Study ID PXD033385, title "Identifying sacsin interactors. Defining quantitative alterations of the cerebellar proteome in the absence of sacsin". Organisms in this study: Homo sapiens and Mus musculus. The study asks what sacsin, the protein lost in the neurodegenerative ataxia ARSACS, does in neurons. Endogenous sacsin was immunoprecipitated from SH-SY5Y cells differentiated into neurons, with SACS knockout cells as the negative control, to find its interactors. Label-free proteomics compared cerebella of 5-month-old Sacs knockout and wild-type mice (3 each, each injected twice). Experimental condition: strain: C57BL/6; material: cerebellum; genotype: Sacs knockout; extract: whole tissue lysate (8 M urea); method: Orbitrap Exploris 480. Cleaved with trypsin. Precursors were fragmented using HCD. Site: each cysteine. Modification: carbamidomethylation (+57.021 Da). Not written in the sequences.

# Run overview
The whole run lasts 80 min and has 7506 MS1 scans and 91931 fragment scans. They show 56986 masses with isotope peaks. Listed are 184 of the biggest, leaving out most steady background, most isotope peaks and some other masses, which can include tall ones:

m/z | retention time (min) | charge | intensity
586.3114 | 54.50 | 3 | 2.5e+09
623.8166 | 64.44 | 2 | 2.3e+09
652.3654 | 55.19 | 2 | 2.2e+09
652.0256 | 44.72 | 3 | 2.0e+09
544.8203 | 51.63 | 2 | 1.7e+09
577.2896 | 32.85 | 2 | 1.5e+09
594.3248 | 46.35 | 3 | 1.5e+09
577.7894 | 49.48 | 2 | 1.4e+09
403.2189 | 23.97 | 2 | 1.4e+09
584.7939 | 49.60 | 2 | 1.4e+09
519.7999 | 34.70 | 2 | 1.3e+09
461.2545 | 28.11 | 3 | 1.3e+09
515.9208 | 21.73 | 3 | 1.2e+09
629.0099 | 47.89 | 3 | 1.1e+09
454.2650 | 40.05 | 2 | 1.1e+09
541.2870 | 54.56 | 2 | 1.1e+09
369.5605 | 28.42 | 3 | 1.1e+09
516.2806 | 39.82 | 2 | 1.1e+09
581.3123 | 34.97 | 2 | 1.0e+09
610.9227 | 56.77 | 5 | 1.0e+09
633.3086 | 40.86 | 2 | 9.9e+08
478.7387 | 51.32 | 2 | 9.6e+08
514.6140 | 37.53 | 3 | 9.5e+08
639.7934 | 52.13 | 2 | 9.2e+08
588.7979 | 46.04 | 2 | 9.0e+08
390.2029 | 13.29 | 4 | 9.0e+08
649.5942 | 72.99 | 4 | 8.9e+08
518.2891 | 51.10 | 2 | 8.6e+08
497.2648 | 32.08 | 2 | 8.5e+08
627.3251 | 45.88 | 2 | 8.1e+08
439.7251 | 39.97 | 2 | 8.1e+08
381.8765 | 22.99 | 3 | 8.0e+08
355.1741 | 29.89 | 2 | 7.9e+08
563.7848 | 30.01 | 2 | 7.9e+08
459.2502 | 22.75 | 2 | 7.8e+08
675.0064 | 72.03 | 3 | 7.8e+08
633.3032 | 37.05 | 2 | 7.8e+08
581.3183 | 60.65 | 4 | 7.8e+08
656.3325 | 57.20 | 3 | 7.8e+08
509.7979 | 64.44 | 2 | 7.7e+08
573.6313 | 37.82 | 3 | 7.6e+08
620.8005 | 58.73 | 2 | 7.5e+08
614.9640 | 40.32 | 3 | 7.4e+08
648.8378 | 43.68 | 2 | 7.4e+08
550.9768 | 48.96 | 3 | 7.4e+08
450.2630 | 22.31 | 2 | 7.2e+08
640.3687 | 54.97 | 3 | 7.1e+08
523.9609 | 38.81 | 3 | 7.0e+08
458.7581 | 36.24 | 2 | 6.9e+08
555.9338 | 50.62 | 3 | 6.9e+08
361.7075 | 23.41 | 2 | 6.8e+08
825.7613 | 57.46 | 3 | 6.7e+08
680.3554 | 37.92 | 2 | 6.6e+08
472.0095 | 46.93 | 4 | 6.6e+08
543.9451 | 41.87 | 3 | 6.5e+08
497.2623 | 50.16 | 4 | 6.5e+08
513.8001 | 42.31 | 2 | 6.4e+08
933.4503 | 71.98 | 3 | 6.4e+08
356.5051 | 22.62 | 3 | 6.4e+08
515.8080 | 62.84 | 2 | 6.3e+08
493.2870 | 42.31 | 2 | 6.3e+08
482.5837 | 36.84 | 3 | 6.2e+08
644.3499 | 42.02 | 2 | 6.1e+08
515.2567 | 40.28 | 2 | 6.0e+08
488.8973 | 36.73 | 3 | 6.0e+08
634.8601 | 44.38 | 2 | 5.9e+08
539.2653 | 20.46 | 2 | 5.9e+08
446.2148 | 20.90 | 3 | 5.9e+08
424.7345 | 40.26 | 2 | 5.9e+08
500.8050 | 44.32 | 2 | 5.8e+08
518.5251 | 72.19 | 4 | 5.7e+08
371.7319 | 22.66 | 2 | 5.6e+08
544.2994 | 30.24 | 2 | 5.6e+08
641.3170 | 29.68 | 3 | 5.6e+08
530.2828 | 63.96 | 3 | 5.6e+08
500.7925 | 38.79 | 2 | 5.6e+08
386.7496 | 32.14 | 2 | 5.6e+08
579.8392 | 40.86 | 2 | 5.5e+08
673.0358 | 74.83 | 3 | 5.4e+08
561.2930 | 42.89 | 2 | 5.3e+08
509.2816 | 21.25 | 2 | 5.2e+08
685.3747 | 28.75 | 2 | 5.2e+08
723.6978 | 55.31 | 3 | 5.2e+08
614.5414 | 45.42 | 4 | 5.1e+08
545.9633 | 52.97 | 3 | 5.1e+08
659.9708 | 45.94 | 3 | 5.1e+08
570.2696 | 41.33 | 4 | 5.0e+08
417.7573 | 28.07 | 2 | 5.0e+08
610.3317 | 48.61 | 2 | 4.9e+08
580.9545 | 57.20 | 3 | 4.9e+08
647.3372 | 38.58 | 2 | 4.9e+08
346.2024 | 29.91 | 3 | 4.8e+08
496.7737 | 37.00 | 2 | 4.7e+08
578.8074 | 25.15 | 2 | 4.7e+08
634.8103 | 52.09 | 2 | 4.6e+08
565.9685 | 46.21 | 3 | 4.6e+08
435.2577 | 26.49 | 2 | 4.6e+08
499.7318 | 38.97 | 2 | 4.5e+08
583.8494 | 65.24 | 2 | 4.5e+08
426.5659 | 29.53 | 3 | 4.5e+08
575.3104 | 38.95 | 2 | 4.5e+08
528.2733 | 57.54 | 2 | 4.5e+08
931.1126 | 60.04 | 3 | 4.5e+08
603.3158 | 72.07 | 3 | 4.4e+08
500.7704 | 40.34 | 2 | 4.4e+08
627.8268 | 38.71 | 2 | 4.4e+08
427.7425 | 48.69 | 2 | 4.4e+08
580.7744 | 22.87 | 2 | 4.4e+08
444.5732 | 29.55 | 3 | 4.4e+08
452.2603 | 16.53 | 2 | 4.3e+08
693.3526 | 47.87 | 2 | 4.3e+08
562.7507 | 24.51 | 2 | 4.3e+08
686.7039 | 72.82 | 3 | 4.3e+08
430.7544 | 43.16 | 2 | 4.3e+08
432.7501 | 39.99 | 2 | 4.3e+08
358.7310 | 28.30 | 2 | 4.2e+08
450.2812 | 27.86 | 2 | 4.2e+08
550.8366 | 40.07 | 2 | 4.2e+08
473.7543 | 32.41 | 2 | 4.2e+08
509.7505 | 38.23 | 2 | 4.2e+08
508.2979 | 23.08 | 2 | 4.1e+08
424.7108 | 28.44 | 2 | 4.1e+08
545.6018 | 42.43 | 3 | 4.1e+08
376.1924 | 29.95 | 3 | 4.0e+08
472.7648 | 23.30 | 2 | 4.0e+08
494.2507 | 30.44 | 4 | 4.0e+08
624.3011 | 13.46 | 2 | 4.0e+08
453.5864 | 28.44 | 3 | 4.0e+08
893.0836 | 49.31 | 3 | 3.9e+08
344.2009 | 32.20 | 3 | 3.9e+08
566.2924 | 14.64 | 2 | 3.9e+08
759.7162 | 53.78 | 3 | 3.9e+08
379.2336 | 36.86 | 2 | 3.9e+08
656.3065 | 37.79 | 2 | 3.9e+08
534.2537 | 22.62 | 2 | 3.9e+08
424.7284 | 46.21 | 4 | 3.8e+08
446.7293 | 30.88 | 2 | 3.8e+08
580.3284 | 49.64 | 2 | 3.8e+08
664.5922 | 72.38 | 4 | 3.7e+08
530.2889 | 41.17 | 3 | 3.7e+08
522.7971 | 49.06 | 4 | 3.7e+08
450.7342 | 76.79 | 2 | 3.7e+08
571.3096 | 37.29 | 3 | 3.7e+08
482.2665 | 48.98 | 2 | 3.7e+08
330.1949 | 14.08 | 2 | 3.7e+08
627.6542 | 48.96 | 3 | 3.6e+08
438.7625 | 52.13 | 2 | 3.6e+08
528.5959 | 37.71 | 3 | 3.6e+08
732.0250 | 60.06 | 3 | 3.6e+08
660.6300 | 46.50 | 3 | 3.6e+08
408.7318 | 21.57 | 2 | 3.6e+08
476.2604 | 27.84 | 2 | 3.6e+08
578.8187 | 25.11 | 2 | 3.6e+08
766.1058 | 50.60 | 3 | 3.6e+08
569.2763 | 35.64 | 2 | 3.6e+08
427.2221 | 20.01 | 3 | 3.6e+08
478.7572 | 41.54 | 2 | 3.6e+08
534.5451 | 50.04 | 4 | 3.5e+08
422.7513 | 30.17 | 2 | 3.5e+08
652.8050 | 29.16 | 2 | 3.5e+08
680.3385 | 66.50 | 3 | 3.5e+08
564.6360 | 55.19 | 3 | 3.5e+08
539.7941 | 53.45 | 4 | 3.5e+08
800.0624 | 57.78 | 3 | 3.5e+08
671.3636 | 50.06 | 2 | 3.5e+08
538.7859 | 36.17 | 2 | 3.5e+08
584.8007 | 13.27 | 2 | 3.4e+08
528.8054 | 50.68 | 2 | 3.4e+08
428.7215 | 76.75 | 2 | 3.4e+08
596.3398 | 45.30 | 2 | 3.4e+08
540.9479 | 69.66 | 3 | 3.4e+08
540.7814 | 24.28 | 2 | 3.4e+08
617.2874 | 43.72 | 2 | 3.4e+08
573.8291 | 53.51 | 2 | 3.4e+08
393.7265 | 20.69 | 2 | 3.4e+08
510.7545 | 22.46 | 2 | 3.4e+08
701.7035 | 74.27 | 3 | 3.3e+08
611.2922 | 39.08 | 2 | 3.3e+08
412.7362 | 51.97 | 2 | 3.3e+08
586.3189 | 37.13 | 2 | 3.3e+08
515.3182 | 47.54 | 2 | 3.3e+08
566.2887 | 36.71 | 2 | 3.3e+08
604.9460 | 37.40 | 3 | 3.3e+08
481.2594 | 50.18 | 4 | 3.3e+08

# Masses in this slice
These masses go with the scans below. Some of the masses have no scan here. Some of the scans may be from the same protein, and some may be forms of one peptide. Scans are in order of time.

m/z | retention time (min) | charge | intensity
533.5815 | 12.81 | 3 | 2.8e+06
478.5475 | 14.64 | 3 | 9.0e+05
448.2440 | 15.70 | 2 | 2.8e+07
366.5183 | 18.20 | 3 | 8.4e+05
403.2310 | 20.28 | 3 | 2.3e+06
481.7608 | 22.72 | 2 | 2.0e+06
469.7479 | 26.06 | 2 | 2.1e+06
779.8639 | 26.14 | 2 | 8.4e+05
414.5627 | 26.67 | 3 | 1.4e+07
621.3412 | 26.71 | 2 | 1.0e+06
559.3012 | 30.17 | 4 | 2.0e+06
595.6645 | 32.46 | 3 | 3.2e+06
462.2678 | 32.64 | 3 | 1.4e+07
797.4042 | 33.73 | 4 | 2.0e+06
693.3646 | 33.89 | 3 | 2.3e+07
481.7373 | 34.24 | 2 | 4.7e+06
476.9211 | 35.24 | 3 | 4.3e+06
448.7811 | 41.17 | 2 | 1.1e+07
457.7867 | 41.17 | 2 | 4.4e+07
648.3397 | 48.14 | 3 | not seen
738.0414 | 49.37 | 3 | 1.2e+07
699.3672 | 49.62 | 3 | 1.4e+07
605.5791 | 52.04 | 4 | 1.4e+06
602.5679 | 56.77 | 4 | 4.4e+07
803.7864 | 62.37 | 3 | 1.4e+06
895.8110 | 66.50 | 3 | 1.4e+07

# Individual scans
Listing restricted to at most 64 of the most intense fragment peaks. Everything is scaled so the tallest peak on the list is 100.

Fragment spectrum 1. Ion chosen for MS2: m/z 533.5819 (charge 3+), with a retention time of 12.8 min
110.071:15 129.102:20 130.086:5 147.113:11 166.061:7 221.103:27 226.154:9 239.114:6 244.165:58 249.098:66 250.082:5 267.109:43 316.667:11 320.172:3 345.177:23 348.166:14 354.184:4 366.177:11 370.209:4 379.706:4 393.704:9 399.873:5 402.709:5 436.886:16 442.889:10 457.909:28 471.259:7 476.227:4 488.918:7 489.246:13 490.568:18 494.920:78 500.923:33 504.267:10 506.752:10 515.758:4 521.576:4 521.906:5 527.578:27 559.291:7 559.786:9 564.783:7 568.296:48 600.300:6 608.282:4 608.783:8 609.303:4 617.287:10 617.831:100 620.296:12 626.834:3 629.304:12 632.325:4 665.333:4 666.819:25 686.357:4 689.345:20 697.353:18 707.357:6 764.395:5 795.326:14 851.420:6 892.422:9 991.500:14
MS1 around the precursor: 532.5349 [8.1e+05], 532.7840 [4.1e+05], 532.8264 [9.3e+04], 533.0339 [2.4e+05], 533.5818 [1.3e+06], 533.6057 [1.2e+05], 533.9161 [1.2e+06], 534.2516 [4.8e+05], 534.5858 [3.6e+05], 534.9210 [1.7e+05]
Call: EHVQRGPPETGS(+79.97)PK
ID confidence: probable, 95%
Protein: Ankyrin-1 (Ank1, Q02357)
Peaks accounted for: y(1) +K (147.113) | y(2) +P (244.165) | y(7) (795.326) | y(11)^2 (617.287) | y(12)^2 +V (666.819) | y(13)^3 +H (490.568) | b(2) +EH (267.109) | b(3) +V (366.177) | b(6) +QRG (707.357) | b(6)^2 (354.184) | b(7)^2 +P (402.709) | b(9)^2 +PE (515.758) | y(1)-18 (129.102) | y(1)-17 (130.086) | y(2)-18 (226.154) | y(4)-98 (370.209) | y(5)-98 (471.259) | y(6)-98 (600.300) | y(7)-98 (697.353) | y(9)-98 (851.420) | y(10)-98^2 (504.267) | y(11)-98^2 (568.296) | y(11)-18^2 (608.282) | y(12)-98^2 (617.831) | y(13)-98^2 (686.357) | b(2)-18 (249.098) | b(3)-18 (348.166) | b(4)-18 (476.227) | b(5)-18 (632.325) | b(5)-18^2 (316.667) | b(6)-18 (689.345) | b(6)-18^2 (345.177) | b(7)-18^2 (393.704) | b(9)-18^2 (506.752) | b(12)-98^2 (629.304) | a(2) (239.114) | precursor-98^3 (500.923) | precursor-18^3 (527.578) | imm. H (110.071)

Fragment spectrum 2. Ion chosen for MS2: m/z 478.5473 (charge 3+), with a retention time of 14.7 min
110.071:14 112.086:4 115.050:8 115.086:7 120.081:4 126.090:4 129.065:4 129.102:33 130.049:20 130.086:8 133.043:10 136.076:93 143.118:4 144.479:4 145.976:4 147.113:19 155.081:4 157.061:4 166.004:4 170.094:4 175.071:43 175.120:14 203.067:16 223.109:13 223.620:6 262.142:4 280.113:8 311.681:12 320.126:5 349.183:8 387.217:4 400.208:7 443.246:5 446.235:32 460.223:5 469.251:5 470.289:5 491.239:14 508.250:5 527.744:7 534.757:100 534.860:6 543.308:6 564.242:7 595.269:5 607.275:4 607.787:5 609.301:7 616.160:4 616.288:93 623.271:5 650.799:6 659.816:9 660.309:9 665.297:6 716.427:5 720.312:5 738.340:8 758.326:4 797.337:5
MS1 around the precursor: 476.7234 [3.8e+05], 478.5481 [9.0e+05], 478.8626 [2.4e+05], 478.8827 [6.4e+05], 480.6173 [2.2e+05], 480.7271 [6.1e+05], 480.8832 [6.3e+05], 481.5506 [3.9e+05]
Call: DSYSSREYPSSR
ID confidence: confident, 99%
Protein: RNA-binding motif protein, X chromosome (Rbmx, Q9WV02)
Peaks accounted for: y(1) +R (175.120) | y(3) +SS (349.183) | y(4) +P (446.235) | y(4)^2 (223.620) | y(5) +Y (609.301) | y(6) +E (738.340) | y(8)^2 +SR (491.239) | y(9)^2 +S (534.757) | y(10)^2 +Y (616.288) | y(11)^2 +S (659.816) | b(2) +DS (203.067) | y(10)-18^2 (607.275) | y(10)-17^2 (607.787) | y(11)-18^2 (650.799) | a(2) (175.071) | imm. R-17 (112.086) | imm. Y (136.076)

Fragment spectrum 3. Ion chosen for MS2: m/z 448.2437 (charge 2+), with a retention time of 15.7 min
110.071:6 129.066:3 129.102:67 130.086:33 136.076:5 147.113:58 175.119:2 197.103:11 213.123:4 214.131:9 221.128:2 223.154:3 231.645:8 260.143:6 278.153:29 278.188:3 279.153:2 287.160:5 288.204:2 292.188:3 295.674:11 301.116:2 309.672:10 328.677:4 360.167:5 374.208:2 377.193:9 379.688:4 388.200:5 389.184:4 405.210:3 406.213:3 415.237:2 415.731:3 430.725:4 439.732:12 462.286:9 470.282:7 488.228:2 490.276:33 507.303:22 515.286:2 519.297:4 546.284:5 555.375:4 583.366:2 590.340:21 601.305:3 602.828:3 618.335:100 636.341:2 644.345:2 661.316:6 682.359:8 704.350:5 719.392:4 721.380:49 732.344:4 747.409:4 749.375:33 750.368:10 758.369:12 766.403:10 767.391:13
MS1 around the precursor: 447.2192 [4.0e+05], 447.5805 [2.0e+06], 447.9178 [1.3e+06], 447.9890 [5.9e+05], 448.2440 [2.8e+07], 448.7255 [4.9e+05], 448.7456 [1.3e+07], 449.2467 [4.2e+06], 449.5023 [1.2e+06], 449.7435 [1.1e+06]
Call: GRYLQMK
ID confidence: confident, 99%
Protein: Cytosolic acyl coenzyme A thioester hydrolase (Acot7, Q91V12)
Peaks accounted for: y(1) +K (147.113) | y(2) +M (278.153) | y(3) +Q (406.213) | y(4) +L (519.297) | y(5) +Y (682.359) | b(2) +GR (214.131) | b(3) +Y (377.193) | b(4) +L (490.276) | b(5) +Q (618.335) | b(5)^2 (309.672) | b(6) +M (749.375) | y(1)-18 (129.102) | y(1)-17 (130.086) | y(2)-18 (260.143) | y(3)-18 (388.200) | y(3)-17 (389.184) | b(2)-17 (197.103) | b(3)-17 (360.167) | b(5)-17 (601.305) | b(6)-17 (732.344) | a(5) (590.340) | a(6) (721.380) | precursor-17^2 (439.732) | YLQ internal (405.210) | imm. Y (136.076)

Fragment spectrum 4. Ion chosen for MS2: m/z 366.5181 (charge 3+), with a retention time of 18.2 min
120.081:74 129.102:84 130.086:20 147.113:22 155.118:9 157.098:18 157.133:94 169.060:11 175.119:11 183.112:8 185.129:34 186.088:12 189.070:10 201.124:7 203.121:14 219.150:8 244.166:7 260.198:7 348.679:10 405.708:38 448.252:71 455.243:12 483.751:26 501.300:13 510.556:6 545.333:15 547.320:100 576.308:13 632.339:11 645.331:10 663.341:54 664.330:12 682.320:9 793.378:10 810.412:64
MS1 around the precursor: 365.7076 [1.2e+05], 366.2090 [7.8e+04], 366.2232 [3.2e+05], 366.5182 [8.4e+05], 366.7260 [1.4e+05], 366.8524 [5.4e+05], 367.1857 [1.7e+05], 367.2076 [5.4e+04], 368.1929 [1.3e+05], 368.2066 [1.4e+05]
Call: MGVFSSRGEK
ID confidence: confident, 99%
Protein: Dolichyl-phosphate beta-glucosyltransferase (Alg5, Q9DB25)
Peaks accounted for: y(1) +K (147.113) | y(5) (576.308) | y(6) +S (663.341) | y(7) +F (810.412) | y(7)^2 (405.708) | y(8)^2 +V (455.243) | y(9)^2 +G (483.751) | b(2) +MG (189.070) | y(1)-18 (129.102) | y(1)-17 (130.086) | y(6)-18 (645.331) | y(7)-17 (793.378) | imm. F (120.081)

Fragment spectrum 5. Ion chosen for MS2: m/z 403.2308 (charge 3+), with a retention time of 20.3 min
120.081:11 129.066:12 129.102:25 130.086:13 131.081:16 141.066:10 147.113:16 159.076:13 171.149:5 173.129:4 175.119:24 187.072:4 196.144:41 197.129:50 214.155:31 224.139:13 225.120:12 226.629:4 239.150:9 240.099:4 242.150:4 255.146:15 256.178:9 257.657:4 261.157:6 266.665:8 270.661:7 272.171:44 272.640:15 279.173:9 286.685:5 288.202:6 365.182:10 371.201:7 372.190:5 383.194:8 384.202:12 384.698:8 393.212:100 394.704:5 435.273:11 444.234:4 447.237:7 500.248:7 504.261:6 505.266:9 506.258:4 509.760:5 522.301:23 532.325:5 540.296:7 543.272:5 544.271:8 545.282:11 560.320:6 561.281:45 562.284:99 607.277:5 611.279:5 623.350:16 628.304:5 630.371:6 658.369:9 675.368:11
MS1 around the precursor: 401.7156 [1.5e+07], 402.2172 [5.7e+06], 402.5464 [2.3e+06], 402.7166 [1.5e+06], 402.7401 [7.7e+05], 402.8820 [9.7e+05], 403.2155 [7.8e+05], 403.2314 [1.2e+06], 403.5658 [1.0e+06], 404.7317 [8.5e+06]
Call: KKADAATSFLR
ID confidence: probable, 90%
Protein: a variant or close relative of Ankyrin-1 (Ank1, Q02357)
Peaks accounted for: y(1) +R (175.119) | y(2) +L (288.202) | y(3) +F (435.273) | y(4) +S (522.301) | y(5) +T (623.350) | y(10)^2 (540.296) | b(2)^2 +KK (129.102) | imm. F (120.081)

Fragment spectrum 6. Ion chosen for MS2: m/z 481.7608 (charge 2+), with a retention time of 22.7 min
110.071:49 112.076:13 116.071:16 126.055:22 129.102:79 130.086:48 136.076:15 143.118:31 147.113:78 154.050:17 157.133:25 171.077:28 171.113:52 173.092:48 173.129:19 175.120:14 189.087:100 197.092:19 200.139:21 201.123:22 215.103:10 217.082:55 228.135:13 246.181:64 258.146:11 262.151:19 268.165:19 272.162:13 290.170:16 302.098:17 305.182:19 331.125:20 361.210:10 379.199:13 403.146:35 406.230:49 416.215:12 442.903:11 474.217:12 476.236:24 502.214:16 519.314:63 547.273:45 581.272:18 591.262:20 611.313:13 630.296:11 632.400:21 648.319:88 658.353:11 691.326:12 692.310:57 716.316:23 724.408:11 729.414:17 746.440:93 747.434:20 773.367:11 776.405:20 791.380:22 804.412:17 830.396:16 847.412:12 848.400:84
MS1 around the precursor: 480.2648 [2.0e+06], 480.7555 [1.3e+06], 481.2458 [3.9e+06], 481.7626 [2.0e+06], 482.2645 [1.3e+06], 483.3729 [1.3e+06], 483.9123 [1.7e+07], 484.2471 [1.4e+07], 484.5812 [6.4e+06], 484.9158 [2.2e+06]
Call: SENILTGTK
ID confidence: confident, 99%
Protein: Cytosolic acyl coenzyme A thioester hydrolase (Acot7, Q91V12)
Peaks accounted for: y(1) +K (147.113) | y(3) +GT (305.182) | y(4) +T (406.230) | y(5) +L (519.314) | y(6) +I (632.400) | y(7) +N (746.440) | b(2) +SE (217.082) | b(3) +N (331.125) | y(1)-18 (129.102) | y(1)-17 (130.086) | y(7)-17 (729.414) | a(2) (189.087) | LTG internal (272.162)

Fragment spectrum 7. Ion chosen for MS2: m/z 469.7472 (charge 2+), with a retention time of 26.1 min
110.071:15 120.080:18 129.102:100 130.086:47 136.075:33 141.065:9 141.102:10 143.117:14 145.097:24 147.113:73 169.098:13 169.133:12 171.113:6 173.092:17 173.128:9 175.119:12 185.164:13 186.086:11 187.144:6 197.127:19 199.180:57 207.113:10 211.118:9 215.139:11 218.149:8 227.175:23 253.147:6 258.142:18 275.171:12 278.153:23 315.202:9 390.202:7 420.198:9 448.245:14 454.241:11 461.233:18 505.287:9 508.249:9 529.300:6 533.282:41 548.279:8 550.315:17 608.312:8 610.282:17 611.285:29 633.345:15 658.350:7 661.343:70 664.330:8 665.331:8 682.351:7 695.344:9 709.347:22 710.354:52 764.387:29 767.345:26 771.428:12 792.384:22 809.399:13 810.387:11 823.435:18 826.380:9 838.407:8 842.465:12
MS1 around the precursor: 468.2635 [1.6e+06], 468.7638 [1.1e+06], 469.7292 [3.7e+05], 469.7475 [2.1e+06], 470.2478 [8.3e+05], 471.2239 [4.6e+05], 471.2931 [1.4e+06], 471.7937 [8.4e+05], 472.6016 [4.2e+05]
Against scan 3, this peptide measures about 43.01 Da heavier. The peaks in common include scan 3's y(1) and y(2). Shifted by that mass: that scan's b(3) to 420.198, b(4) to 533.282, b(5) to 661.343, b(6) to 792.384.
Call: (+43.01)-GRYLQMK
ID confidence: likely, 70%
Protein: Cytosolic acyl coenzyme A thioester hydrolase (Acot7, Q91V12), if the peptide is right
Peaks accounted for: y(1) +K (147.113) | y(2) +M (278.153) | b(3) +(+43.01)-GRY (420.198) | b(4) +L (533.282) | b(5) +Q (661.343) | b(6) +M (792.384) | y(1)-18 (129.102) | y(1)-17 (130.086) | y(5)-17 (665.331) | b(4)-18^2 (258.142) | a(4) (505.287) | a(5) (633.345) | a(6) (764.387) | precursor-17^2 (461.233) | imm. Y (136.075)

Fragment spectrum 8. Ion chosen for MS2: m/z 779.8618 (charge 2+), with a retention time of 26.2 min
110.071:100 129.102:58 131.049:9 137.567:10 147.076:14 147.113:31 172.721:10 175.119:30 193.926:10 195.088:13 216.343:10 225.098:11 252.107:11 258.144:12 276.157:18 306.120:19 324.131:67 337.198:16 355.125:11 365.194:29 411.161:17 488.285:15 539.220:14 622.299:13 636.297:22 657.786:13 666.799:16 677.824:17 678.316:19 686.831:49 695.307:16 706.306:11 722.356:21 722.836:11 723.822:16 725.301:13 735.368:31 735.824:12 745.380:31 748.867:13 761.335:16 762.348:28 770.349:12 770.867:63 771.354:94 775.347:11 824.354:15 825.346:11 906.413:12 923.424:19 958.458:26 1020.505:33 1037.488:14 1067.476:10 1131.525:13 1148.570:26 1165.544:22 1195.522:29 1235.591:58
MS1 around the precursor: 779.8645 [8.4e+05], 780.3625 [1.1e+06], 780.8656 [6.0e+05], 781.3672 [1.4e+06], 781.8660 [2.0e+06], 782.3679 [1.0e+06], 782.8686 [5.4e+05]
Call: DAHSQGEVVSCLEK
ID confidence: confident, 99%
Protein: Golgi apparatus protein 1 (Glg1, Q61543)
Peaks accounted for: y(1) +K (147.113) | y(2) +E (276.157) | y(5) +SCL (636.297) | y(6) +V (735.368) | y(9) +GEV (1020.505) | y(10) +Q (1148.570) | y(11) +S (1235.591) | y(12)^2 +H (686.831) | y(13)^2 +A (722.356) | b(3) +DAH (324.131) | b(4) +S (411.161) | b(5) +Q (539.220) | b(8) +GEV (824.354) | b(9) +V (923.424) | y(1)-18 (129.102) | y(2)-18 (258.144) | y(10)-17 (1131.525) | y(12)-18^2 (677.824) | y(12)-17^2 (678.316) | b(3)-18 (306.120) | b(9)-17 (906.413) | precursor-18^2 (770.867) | precursor-17^2 (771.354) | HS internal (225.098) | imm. H (110.071)

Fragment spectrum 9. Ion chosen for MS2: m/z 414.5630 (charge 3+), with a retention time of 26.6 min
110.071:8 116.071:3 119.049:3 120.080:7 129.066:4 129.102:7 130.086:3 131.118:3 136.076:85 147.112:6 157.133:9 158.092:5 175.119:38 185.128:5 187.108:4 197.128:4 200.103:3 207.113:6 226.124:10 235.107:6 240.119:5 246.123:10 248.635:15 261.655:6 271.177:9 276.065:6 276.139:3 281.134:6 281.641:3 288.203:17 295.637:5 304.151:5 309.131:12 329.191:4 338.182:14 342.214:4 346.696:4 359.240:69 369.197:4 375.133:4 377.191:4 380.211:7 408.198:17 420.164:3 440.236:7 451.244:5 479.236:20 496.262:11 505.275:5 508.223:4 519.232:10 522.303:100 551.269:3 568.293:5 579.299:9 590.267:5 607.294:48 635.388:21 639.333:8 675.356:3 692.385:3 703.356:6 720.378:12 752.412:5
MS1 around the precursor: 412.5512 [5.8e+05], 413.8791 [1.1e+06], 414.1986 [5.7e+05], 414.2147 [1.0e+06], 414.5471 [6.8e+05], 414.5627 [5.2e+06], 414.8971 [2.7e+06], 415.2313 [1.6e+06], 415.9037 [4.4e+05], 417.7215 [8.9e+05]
Call: GGGHVAQIYAIR
ID confidence: confident, 99%
Protein: Small ribosomal subunit protein uS9 (Rps16, P14131)
Peaks accounted for: y(1) +R (175.119) | y(2) +I (288.203) | y(3) +A (359.240) | y(4) +Y (522.303) | y(4)^2 (261.655) | y(5) +I (635.388) | b(4) (309.131) | b(5) +V (408.198) | b(6) +A (479.236) | b(6)^2 (240.119) | b(7) +Q (607.294) | b(7)^2 (304.151) | b(8) +I (720.378) | y(1)-17 (158.092) | y(2)-17 (271.177) | y(3)-17 (342.214) | y(4)-17 (505.275) | b(7)-17 (590.267) | b(7)-17^2 (295.637) | b(8)-17 (703.356) | a(4) (281.134) | a(6) (451.244) | a(7) (579.299) | a(8) (692.385) | AI-28 internal (157.133) | AI internal (185.128) | AQ internal (200.103) | YA-28 internal (207.113) | YA internal (235.107) | imm. H (110.071) | imm. Y (136.076)

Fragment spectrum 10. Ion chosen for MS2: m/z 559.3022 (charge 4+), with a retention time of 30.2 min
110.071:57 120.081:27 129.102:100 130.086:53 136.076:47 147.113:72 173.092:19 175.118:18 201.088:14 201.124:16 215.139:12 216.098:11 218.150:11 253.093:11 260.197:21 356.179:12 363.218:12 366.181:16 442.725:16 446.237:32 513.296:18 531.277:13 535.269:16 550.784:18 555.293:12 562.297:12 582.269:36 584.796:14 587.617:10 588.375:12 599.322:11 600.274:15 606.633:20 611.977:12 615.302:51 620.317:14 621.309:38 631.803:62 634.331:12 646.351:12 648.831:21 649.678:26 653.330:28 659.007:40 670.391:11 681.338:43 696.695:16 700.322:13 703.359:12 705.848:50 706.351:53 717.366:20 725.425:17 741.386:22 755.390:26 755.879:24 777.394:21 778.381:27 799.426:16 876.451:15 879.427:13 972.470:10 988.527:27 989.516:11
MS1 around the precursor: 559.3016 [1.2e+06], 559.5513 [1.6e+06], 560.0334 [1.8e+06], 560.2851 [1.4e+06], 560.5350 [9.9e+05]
Call: RIMRPDDANVAGNVHGGTILK
ID confidence: confident, 99%
Protein: Cytosolic acyl coenzyme A thioester hydrolase (Acot7, Q91V12)
Peaks accounted for: y(1) +K (147.113) | y(2) +L (260.197) | y(6) (588.375) | y(7) +H (725.425) | y(7)^2 (363.218) | b(3)^2 +RIM (201.124) | b(7)^2 (442.725) | b(9)^2 +AN (535.269) | b(10)^2 +V (584.796) | b(11)^2 +A (620.317) | b(12)^2 +G (648.831) | b(13)^2 +N (705.848) | b(14)^2 +V (755.390) | b(17)^3 +HGG (587.617) | b(18)^3 +T (621.309) | b(19)^3 +I (659.007) | b(20)^3 +L (696.695) | y(1)-18 (129.102) | y(1)-17 (130.086) | GGT internal (216.098) | imm. H (110.071) | b(13)^2 isotope (706.351)

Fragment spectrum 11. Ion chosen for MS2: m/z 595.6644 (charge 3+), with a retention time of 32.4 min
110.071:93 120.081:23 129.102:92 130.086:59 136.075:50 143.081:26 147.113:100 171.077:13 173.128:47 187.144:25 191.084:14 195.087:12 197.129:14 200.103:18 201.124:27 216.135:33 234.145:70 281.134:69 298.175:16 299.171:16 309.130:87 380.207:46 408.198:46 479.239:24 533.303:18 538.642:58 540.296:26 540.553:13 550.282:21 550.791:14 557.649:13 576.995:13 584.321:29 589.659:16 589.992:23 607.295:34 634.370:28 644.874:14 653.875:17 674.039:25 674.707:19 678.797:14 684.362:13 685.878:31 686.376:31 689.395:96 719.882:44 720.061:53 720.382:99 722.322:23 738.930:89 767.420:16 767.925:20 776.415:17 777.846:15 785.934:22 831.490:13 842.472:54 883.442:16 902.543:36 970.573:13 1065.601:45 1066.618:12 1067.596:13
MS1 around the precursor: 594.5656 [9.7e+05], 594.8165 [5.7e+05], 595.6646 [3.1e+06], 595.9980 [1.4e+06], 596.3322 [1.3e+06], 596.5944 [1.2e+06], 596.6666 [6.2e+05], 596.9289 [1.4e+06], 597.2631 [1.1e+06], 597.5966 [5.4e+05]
Relative to scan 9, this peptide measures about 543.30 Da heavier. Shared peaks include that scan's b(4), b(5), b(6), b(7) and b(8). Moved by the same mass, divided by the ion's charge: that scan's y(3) to 902.543 (y(8) here), y(4) to 1065.601 (y(9) here), y(4)^2 to 533.303 (y(9)^2 here).
Call: GGGHVAQIYAIRQSISK
ID confidence: confident, 99%
Protein: Small ribosomal subunit protein uS9 (Rps16, P14131)
Peaks accounted for: y(1) +K (147.113) | y(2) +S (234.145) | y(8) (902.543) | y(9) +Y (1065.601) | y(9)^2 (533.303) | y(11)^2 +QI (653.875) | y(12)^2 +A (689.395) | y(13)^2 +V (738.930) | y(14)^3 +H (538.642) | y(15)^3 +G (557.649) | b(4) (309.130) | b(5) +V (408.198) | b(6) +A (479.239) | b(7) +Q (607.295) | b(8) +I (720.382) | b(9) +Y (883.442) | b(14)^2 (719.882) | b(15)^2 +I (776.415) | y(1)-18 (129.102) | y(1)-17 (130.086) | y(2)-18 (216.135) | y(11)-18^2 (644.874) | b(15)-18^2 (767.420) | a(4) (281.134) | a(5) (380.207) | precursor-18^3 (589.659) | precursor-17^3 (589.992) | SI-28 internal (173.128) | GH internal (195.087) | AQ internal (200.103) | SI internal (201.124) | VAQ internal (299.171) | imm. H (110.071) | imm. Y (136.075) | b(15)-18^2 isotope (767.925)

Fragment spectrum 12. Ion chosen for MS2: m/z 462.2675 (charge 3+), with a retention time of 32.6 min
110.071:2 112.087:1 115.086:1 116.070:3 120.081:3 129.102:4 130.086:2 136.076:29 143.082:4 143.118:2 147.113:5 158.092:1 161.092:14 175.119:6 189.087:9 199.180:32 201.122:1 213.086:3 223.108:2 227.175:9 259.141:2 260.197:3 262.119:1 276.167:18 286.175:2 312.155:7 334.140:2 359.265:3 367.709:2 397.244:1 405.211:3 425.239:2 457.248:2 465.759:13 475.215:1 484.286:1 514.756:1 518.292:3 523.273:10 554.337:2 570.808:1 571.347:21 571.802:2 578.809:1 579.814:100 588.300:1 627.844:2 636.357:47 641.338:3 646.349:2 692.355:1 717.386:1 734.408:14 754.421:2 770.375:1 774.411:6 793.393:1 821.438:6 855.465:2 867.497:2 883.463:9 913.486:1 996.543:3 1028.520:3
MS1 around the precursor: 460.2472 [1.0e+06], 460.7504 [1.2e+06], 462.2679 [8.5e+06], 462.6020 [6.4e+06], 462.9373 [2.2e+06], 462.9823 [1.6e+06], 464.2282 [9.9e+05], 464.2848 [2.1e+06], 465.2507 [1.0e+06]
Call: LLLDRGAQIETR
ID confidence: confident, 99%
Protein: Ankyrin-1 (Ank1, Q02357)
Peaks accounted for: y(1) +R (175.119) | y(2) +T (276.167) | y(3) +E (405.211) | y(4) +I (518.292) | y(5) +Q (646.349) | y(6) +A (717.386) | y(7) +G (774.411) | y(8)^2 +R (465.759) | y(9)^2 +D (523.273) | y(10)^2 +L (579.814) | y(11)^2 +L (636.357) | b(2) +LL (227.175) | b(8) (867.497) | y(1)-17 (158.092) | y(2)-17 (259.141) | y(8)-17 (913.486) | y(8)-17^2 (457.248) | y(9)-17 (1028.520) | y(9)-17^2 (514.756) | y(10)-18^2 (570.808) | y(11)-17^2 (627.844) | a(2) (199.180) | imm. R-17 (112.087)

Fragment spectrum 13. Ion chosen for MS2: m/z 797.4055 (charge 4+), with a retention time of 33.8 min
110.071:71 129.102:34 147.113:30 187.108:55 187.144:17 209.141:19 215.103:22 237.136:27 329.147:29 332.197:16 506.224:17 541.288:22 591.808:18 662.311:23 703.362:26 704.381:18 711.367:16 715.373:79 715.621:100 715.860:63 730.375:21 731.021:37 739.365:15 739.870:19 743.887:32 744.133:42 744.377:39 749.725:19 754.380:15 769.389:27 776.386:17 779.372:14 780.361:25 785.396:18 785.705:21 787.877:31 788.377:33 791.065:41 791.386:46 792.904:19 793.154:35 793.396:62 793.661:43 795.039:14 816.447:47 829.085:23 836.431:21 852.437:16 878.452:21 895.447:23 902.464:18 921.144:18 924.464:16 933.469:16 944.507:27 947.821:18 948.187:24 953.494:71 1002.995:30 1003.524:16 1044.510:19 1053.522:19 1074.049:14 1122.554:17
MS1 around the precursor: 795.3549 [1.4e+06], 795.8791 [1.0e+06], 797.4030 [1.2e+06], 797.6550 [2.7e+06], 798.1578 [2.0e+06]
Call: DVNPGAKEETPGQRPVVTETHQLAELNEK
ID confidence: confident, 99%
Protein: Serine/arginine repetitive matrix protein 2 (Srrm2, Q8BTI8)
Peaks accounted for: y(1) +K (147.113) | y(6) (703.362) | y(7) +L (816.447) | y(8) +Q (944.507) | y(9)^2 +H (541.288) | y(10)^2 +T (591.808) | y(20)^3 (749.725) | y(23)^3 +KEE (878.452) | y(25)^3 +GA (921.144) | y(26)^3 +P (953.494) | y(26)^4 (715.373) | y(27)^4 +N (743.887) | b(2) +DV (215.103) | b(3) +N (329.147) | b(13)^2 (662.311) | b(19)^2 (1002.995) | b(20)^2 +T (1053.522) | b(22)^3 +HQ (791.065) | b(24)^3 +LA (852.437) | b(25)^3 +E (895.447) | y(1)-18 (129.102) | b(8)-18 (793.396) | b(20)-18^2 (1044.510) | a(2) (187.108) | precursor-18^4 (792.904) | precursor-17^4 (793.154) | imm. H (110.071) | y(26)^4 isotope (715.621) | y(27)^4 isotope (744.133) | y(27)^4 2nd isotope (744.377)

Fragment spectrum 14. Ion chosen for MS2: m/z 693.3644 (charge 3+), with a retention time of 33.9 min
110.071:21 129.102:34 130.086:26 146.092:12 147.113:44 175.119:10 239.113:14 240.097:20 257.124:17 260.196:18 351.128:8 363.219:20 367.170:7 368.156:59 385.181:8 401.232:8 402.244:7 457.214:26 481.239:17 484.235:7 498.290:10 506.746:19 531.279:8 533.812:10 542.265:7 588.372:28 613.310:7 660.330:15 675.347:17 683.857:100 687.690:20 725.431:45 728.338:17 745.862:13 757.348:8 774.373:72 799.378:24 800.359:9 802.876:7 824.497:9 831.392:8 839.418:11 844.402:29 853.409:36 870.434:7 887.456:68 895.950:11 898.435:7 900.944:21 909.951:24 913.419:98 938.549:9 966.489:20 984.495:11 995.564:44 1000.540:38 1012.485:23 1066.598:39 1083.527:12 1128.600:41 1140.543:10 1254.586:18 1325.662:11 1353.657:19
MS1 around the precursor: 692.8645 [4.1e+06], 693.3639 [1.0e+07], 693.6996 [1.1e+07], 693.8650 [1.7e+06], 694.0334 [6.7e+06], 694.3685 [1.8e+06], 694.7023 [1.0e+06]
Compared with scan 10, this peptide measures about 156.11 Da lighter. Recurring here: that scan's y(1), y(2), y(6), y(7) and y(7)^2. Moved by the same mass, divided by the ion's charge: scan 10's b(9)^2 to 457.214 (b(8)^2 here), b(10)^2 to 506.746 (b(9)^2 here), b(11)^2 to 542.265 (b(10)^2 here).
Call: IMRPDDANVAGNVHGGTILK
ID confidence: confident, 99%
Protein: Cytosolic acyl coenzyme A thioester hydrolase (Acot7, Q91V12)
Peaks accounted for: y(1) +K (147.113) | y(2) +L (260.196) | y(6) (588.372) | y(7) +H (725.431) | y(7)^2 (363.219) | y(8) +V (824.497) | y(9) +N (938.549) | y(10) +G (995.564) | y(11) +A (1066.598) | b(3) +IMR (401.232) | b(4) +P (498.290) | b(5) +D (613.310) | b(6) +D (728.338) | b(7) +A (799.378) | b(8) +N (913.419) | b(8)^2 (457.214) | b(9) +V (1012.485) | b(9)^2 (506.746) | b(10) +A (1083.527) | b(10)^2 (542.265) | b(11) +G (1140.543) | b(12) +N (1254.586) | b(13) +V (1353.657) | b(14)^2 +H (745.862) | b(15)^2 +G (774.373) | b(16)^2 +G (802.876) | b(17)^2 +T (853.409) | b(18)^2 +I (909.951) | b(19)^2 +L (966.489) | y(1)-18 (129.102) | y(1)-17 (130.086) | b(17)-18^2 (844.402) | b(18)-18^2 (900.944) | a(9) (984.495) | a(13) (1325.662) | precursor-17^3 (687.690) | imm. H (110.071)

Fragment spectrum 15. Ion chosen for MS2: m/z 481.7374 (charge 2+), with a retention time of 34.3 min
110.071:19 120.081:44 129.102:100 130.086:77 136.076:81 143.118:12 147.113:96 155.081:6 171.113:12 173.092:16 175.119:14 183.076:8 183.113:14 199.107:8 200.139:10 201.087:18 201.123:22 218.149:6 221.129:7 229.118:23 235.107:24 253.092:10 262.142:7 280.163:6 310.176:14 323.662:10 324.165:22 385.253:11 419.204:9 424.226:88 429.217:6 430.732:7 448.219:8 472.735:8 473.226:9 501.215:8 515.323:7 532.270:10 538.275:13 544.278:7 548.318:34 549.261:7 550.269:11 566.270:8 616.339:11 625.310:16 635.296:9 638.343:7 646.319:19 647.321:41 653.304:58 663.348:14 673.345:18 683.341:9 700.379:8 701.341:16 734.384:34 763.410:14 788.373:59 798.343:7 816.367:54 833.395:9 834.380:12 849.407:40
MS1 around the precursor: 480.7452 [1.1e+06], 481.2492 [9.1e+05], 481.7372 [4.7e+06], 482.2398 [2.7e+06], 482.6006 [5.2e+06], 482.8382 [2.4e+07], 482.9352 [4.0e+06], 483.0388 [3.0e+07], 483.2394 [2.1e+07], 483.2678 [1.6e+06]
Call: DFRFSYK
ID confidence: confident, 99%
Protein: Golgi apparatus protein 1 (Glg1, Q61543)
Peaks accounted for: y(1) +K (147.113) | y(2) +Y (310.176) | y(4) +FS (544.278) | y(5) +R (700.379) | y(6)^2 +F (424.226) | b(3) +DFR (419.204) | b(4) +F (566.270) | b(5) +S (653.304) | b(6) +Y (816.367) | y(1)-18 (129.102) | y(1)-17 (130.086) | b(5)-18 (635.296) | a(2) (235.107) | a(4) (538.275) | a(5) (625.310) | a(6) (788.373) | precursor-18^2 (472.735) | precursor-17^2 (473.226) | imm. F (120.081) | imm. Y (136.076)

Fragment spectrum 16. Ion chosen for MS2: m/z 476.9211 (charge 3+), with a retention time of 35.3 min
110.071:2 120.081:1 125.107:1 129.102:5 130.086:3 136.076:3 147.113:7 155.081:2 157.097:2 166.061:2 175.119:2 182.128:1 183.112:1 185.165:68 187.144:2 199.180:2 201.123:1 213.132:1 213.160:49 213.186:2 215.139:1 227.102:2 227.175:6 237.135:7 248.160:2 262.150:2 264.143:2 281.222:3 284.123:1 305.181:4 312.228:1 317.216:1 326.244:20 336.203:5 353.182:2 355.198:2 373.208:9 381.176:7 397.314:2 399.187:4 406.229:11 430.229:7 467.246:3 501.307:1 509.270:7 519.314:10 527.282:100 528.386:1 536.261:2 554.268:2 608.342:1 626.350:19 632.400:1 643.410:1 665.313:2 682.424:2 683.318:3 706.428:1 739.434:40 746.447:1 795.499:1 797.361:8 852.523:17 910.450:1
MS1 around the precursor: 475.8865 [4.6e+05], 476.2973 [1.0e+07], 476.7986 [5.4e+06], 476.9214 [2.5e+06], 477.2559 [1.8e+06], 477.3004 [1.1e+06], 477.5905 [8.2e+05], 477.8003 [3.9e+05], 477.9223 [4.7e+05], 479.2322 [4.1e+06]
Against scan 6, the neutral mass is about 466.23 Da heavier. The peaks in common include scan 6's y(1), y(3), y(4), y(5), y(6) and y(7). Shifted by that mass: that scan's b(2) to 683.318 (b(6) here), b(3) to 797.361 (b(7) here).
Call: VHVMSENILTGTK
ID confidence: confident, 99%
Protein: Cytosolic acyl coenzyme A thioester hydrolase (Acot7, Q91V12)
Peaks accounted for: y(1) +K (147.113) | y(2) +T (248.160) | y(3) +G (305.181) | y(4) +T (406.229) | y(5) +L (519.314) | y(6) +I (632.400) | y(7) +N (746.447) | b(2) +VH (237.135) | b(3) +V (336.203) | b(4) +M (467.246) | b(5) +S (554.268) | b(6) +E (683.318) | b(7) +N (797.361) | b(7)^2 (399.187) | b(8) +I (910.450) | y(1)-18 (129.102) | y(1)-17 (130.086) | y(5)-18 (501.307) | b(5)-18 (536.261) | b(6)-18 (665.313) | imm. H (110.071)

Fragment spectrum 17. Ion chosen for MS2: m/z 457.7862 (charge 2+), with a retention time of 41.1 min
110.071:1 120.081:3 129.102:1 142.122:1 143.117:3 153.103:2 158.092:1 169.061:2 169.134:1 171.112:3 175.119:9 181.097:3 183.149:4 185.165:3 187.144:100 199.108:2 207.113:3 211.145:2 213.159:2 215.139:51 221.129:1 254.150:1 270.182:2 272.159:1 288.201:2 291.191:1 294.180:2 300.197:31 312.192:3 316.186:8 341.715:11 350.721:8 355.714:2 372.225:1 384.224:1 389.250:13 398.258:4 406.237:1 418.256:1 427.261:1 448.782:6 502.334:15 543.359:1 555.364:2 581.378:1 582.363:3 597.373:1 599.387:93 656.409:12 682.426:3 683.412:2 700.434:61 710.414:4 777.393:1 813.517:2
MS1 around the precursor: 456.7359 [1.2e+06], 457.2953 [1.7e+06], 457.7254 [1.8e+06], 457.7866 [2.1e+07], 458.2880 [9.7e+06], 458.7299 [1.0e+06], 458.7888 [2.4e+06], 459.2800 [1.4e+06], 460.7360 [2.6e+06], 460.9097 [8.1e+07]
Call: TLTPLTLR
ID confidence: confident, 99%
Protein: Ankyrin-1 (Ank1, Q02357)
Peaks accounted for: y(1) +R (175.119) | y(2) +L (288.201) | y(3) +T (389.250) | y(4) +L (502.334) | y(5) +P (599.387) | y(5)^2 (300.197) | y(6) +T (700.434) | y(6)^2 (350.721) | y(7) +L (813.517) | b(2) +TL (215.139) | b(3) +T (316.186) | y(1)-17 (158.092) | y(3)-17 (372.225) | y(5)-18 (581.378) | y(5)-17 (582.363) | y(5)-18^2 (291.191) | y(6)-18 (682.426) | y(6)-17 (683.412) | y(6)-18^2 (341.715) | y(7)-18^2 (398.258) | a(2) (187.144) | precursor-18^2 (448.782) | TP-28 internal (171.112) | TP-18 internal (181.097) | PL-28 internal (183.149) | TP internal (199.108) | PL internal (211.145) | LTP-18 internal (294.180) | LTP internal (312.192)

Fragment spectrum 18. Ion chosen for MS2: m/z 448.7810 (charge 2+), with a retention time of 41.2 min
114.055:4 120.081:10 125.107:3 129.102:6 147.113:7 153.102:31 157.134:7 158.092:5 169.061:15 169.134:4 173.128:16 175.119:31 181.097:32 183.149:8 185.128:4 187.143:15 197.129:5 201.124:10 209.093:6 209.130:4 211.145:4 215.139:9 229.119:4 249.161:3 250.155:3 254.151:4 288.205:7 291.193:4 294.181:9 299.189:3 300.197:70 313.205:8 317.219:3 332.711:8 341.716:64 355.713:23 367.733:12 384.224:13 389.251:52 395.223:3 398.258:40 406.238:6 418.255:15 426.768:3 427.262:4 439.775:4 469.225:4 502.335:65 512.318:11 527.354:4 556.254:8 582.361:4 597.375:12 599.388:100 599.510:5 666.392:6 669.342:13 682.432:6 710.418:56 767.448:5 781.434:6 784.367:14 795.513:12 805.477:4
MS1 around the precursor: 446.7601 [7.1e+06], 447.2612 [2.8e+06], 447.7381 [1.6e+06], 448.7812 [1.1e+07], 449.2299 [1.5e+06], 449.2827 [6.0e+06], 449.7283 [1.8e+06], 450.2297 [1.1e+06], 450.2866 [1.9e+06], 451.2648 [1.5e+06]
Against scan 17, this peptide measures about 18.01 Da lighter. Shared peaks include that scan's b(2), y(1), y(2), y(3), y(4), y(5) and y(5)^2. Shifted by that mass, divided by the ion's charge: that scan's y(6)^2 to 341.716, y(7) to 795.513.
Call: TLT(-18.01)PLTLR
ID confidence: probable, 90%
Protein: Ankyrin-1 (Ank1, Q02357)
Peaks accounted for: y(1) +R (175.119) | y(2) +L (288.205) | y(3) +T (389.251) | y(4) +L (502.335) | y(5) +P (599.388) | y(5)^2 (300.197) | y(6)^2 +T(-18.01) (341.716) | y(7) +L (795.513) | y(7)^2 (398.258) | b(2) +TL (215.139) | y(1)-17 (158.092) | y(5)-17 (582.361) | y(5)-18^2 (291.193) | y(6)-18^2 (332.711) | b(2)-18 (197.129) | a(2) (187.143) | precursor-18^2 (439.775) | T(-18.01)P-28 internal (153.102) | T(-18.01)P internal (181.097) | PL-28 internal (183.149) | PL internal (211.145) | LT(-18.01)P internal (294.181)

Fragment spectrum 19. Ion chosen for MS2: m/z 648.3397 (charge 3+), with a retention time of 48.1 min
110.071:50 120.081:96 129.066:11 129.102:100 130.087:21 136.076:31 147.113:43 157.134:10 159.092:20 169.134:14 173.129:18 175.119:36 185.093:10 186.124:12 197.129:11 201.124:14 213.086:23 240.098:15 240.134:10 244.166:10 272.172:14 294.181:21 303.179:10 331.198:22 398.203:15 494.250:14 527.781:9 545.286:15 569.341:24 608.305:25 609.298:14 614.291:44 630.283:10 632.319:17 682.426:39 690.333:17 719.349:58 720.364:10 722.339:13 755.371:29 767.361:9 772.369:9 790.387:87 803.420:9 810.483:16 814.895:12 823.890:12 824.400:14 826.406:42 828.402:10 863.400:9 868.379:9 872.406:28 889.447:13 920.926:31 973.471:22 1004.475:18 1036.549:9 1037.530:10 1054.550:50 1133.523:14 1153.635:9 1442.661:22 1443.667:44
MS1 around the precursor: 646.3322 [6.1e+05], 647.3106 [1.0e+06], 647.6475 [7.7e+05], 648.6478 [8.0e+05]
Call: ERLGLIQEDVASSCIPR
ID confidence: confident, 99%
Protein: Serine/arginine repetitive matrix protein 2 (Srrm2, Q8BTI8)
Peaks accounted for: y(1) +R (175.119) | y(2) +P (272.172) | y(4) +CI (545.286) | y(5) +S (632.319) | y(6) +S (719.349) | y(7) +A (790.387) | y(8) +V (889.447) | y(9) +D (1004.475) | y(10) +E (1133.523) | b(5) (569.341) | b(6) +I (682.426) | b(7) +Q (810.483) | b(9) +ED (1054.550) | b(9)^2 (527.781) | y(7)-18 (772.369) | b(9)-18 (1036.549) | b(9)-17 (1037.530)

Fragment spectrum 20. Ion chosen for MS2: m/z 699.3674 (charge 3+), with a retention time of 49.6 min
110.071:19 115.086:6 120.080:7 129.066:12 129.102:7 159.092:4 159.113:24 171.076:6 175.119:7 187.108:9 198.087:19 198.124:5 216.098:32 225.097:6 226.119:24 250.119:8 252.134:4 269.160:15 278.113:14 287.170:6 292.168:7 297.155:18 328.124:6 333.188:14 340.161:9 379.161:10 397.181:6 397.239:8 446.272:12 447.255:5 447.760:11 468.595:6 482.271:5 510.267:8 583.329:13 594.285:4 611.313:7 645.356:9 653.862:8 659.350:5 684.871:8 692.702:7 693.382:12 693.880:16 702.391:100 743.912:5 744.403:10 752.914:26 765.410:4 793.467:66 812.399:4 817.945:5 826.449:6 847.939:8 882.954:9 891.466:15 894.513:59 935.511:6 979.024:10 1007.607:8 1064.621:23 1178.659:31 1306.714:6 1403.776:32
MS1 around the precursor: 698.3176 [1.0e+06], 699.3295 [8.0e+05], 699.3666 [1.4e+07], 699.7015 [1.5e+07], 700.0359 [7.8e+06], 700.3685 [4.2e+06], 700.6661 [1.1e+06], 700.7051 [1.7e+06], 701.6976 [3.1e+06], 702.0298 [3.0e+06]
Call: no peptide assigned

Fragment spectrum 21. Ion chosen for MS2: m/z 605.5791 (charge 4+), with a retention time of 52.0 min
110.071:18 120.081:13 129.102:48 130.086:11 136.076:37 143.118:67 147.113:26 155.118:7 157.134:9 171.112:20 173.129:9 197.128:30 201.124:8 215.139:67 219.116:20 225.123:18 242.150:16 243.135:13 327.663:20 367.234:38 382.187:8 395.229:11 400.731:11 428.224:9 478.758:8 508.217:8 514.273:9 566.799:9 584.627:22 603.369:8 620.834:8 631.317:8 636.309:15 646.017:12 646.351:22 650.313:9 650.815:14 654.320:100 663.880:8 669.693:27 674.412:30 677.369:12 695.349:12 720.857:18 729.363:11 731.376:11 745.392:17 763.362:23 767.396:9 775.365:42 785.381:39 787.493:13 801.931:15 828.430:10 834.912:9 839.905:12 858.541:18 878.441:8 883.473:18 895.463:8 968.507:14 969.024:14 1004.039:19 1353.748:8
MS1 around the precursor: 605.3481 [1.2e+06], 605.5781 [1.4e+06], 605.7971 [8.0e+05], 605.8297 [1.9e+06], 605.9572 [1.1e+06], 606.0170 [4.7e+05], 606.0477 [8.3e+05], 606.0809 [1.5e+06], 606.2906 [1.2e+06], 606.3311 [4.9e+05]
Call: ELGIAGLYLHSKLEQIPEGSHK
ID confidence: confident, 99%
Protein: Microtubule-associated protein (Map4, E9PZ43)
Peaks accounted for: y(1) +K (147.113) | y(4) +GSH (428.224) | y(6) +PE (654.320) | y(6)^2 (327.663) | y(7) +I (767.396) | y(8) +Q (895.463) | y(13)^2 (745.392) | y(14)^2 +L (801.931) | y(15)^2 +Y (883.473) | y(17)^2 +GL (968.507) | y(17)^3 (646.017) | y(18)^2 +A (1004.039) | y(18)^3 (669.693) | b(2) +EL (243.135) | y(1)-18 (129.102) | y(1)-17 (130.086) | y(6)-18 (636.309) | y(8)-17 (878.441) | b(2)-18 (225.123) | b(4)-18 (395.229) | a(2) (215.139) | LG-28 internal (143.118) | LG internal (171.112) | QI internal (242.150) | PEGSH internal (508.217) | imm. H (110.071) | imm. Y (136.076) | y(17)^3 isotope (646.351)

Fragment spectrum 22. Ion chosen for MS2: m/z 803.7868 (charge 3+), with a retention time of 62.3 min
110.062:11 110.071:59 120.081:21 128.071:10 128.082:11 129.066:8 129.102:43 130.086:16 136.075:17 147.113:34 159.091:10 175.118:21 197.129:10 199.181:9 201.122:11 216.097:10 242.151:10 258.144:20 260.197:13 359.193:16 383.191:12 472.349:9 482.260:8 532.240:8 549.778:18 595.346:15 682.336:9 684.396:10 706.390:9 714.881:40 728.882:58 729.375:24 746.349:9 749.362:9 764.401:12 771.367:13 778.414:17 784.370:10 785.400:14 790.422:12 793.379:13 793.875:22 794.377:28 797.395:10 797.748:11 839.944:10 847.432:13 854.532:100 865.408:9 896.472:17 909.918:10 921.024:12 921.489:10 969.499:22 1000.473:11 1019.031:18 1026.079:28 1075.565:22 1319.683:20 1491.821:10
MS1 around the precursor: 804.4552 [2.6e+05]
Call: SGLTPLHLVSQEGHVPVADVLIK
ID confidence: confident, 99%
Protein: Ankyrin-1 (Ank1, Q02357)
Peaks accounted for: y(1) +K (147.113) | y(2) +I (260.197) | y(4) +VL (472.349) | y(8) (854.532) | y(14) (1491.821) | y(17)^2 +HLV (921.024) | y(19)^2 +PL (1026.079) | b(3) +SGL (258.144) | b(4) +T (359.193) | b(7) +PLH (706.390) | b(13) (1319.683) | b(14)^2 +H (728.882) | b(15)^2 +V (778.414) | b(19)^2 (969.499) | b(20)^2 +V (1019.031) | b(21)^2 +L (1075.565) | y(1)-18 (129.102) | y(1)-17 (130.086) | VP internal (197.129) | SQ internal (216.097) | PVAD internal (383.191) | PVADV internal (482.260) | PVADVL internal (595.346) | imm. H (110.071)

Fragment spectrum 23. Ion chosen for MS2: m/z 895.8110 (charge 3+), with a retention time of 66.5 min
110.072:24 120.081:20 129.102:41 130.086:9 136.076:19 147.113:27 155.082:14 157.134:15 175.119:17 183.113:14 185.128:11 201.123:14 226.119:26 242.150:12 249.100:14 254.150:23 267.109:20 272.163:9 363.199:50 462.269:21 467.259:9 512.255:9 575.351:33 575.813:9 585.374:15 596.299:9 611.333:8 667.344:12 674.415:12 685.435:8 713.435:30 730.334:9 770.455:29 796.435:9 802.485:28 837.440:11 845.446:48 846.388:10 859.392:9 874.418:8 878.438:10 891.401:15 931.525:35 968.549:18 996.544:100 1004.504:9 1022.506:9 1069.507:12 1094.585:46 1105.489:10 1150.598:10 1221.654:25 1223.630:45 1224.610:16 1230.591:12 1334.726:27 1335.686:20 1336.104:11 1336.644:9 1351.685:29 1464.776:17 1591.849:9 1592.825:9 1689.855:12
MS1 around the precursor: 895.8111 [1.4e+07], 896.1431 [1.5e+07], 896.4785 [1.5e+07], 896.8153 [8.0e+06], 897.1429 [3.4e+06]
Call: RITTIQGPEPGALQEYEQVLVSTR
ID confidence: confident, 99%
Protein: Ankyrin-1 (Ank1, Q02357)
Peaks accounted for: y(1) +R (175.119) | y(3) +ST (363.199) | y(4) +V (462.269) | y(5) +L (575.351) | y(6) +V (674.415) | y(7) +Q (802.485) | y(8) +E (931.525) | y(9) +Y (1094.585) | y(10) +E (1223.630) | y(11) +Q (1351.685) | y(12) +L (1464.776) | y(14) +GA (1592.825) | y(15)^2 +P (845.446) | b(5) (585.374) | b(6) +Q (713.435) | b(7) +G (770.455) | b(9) +PE (996.544) | b(11)^2 +PG (575.813) | b(12) +A (1221.654) | b(12)^2 (611.333) | b(13) +L (1334.726) | b(15) +QE (1591.849) | b(15)^2 (796.435) | y(11)-18^2 (667.344) | a(6) (685.435) | a(9) (968.549) | GP internal (155.082) | AL-28 internal (157.134) | AL internal (185.128) | PGA internal (226.119) | IQ internal (242.150) | PGALQ internal (467.259) | imm. Y (136.076)

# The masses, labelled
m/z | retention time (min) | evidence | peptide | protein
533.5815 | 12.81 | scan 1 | EHVQRGPPETGS(+79.97)PK | Ank1
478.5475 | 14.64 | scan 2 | DSYSSREYPSSR | Rbmx
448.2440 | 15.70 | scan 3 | GRYLQMK | Acot7
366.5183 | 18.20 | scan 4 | MGVFSSRGEK | Alg5
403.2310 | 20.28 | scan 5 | KKADAATSFLR | a variant or close relative of Ank1
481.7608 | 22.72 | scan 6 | SENILTGTK | Acot7
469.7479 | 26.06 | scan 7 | (+43.01)-GRYLQMK (uncertain) | Acot7, if the peptide is right
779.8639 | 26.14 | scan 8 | DAHSQGEVVSCLEK | Glg1
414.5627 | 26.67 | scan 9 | GGGHVAQIYAIR | Rps16
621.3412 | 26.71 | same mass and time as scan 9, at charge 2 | GGGHVAQIYAIR | Rps16
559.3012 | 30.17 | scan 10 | RIMRPDDANVAGNVHGGTILK | Acot7
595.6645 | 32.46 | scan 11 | GGGHVAQIYAIRQSISK | Rps16
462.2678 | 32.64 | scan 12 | LLLDRGAQIETR | Ank1
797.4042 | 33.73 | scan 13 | DVNPGAKEETPGQRPVVTETHQLAELNEK | Srrm2
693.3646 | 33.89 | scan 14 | IMRPDDANVAGNVHGGTILK | Acot7
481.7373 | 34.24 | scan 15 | DFRFSYK | Glg1
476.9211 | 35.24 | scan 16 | VHVMSENILTGTK | Acot7
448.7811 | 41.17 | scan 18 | TLT(-18.01)PLTLR | Ank1
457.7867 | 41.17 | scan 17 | TLTPLTLR | Ank1
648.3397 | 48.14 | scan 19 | ERLGLIQEDVASSCIPR | Srrm2
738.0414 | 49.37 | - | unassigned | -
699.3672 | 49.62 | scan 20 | unassigned | -
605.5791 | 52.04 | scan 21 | ELGIAGLYLHSKLEQIPEGSHK | Map4
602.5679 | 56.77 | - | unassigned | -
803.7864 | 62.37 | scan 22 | SGLTPLHLVSQEGHVPVADVLIK | Ank1
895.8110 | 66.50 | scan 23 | RITTIQGPEPGALQEYEQVLVSTR | Ank1

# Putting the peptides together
- Scans 1, 5, 12, 17, 18, 22 and 23: 6 peptides of Ankyrin-1 (Ank1, Q02357) or of its close relatives.
- Scans 3, 6, 10, 14 and 16: 5 peptides of Cytosolic acyl coenzyme A thioester hydrolase (Acot7, Q91V12). These scans cover residues 59-79, 141-153 and 364-370 of its 381 residues. Scan 7 may belong here too.
- Scans 8 and 15: 2 peptides of Golgi apparatus protein 1 (Glg1, Q61543). These scans cover residues 255-268 and 744-750 of its 1175 residues.
- Scans 9 and 11: 2 peptides of Small ribosomal subunit protein uS9 (Rps16, P14131). These scans cover residues 74-90 of its 146 residues.
- Scans 13 and 19: 2 peptides of Serine/arginine repetitive matrix protein 2 (Srrm2, Q8BTI8). These scans cover residues 102-130 and 1131-1147 of its 2703 residues.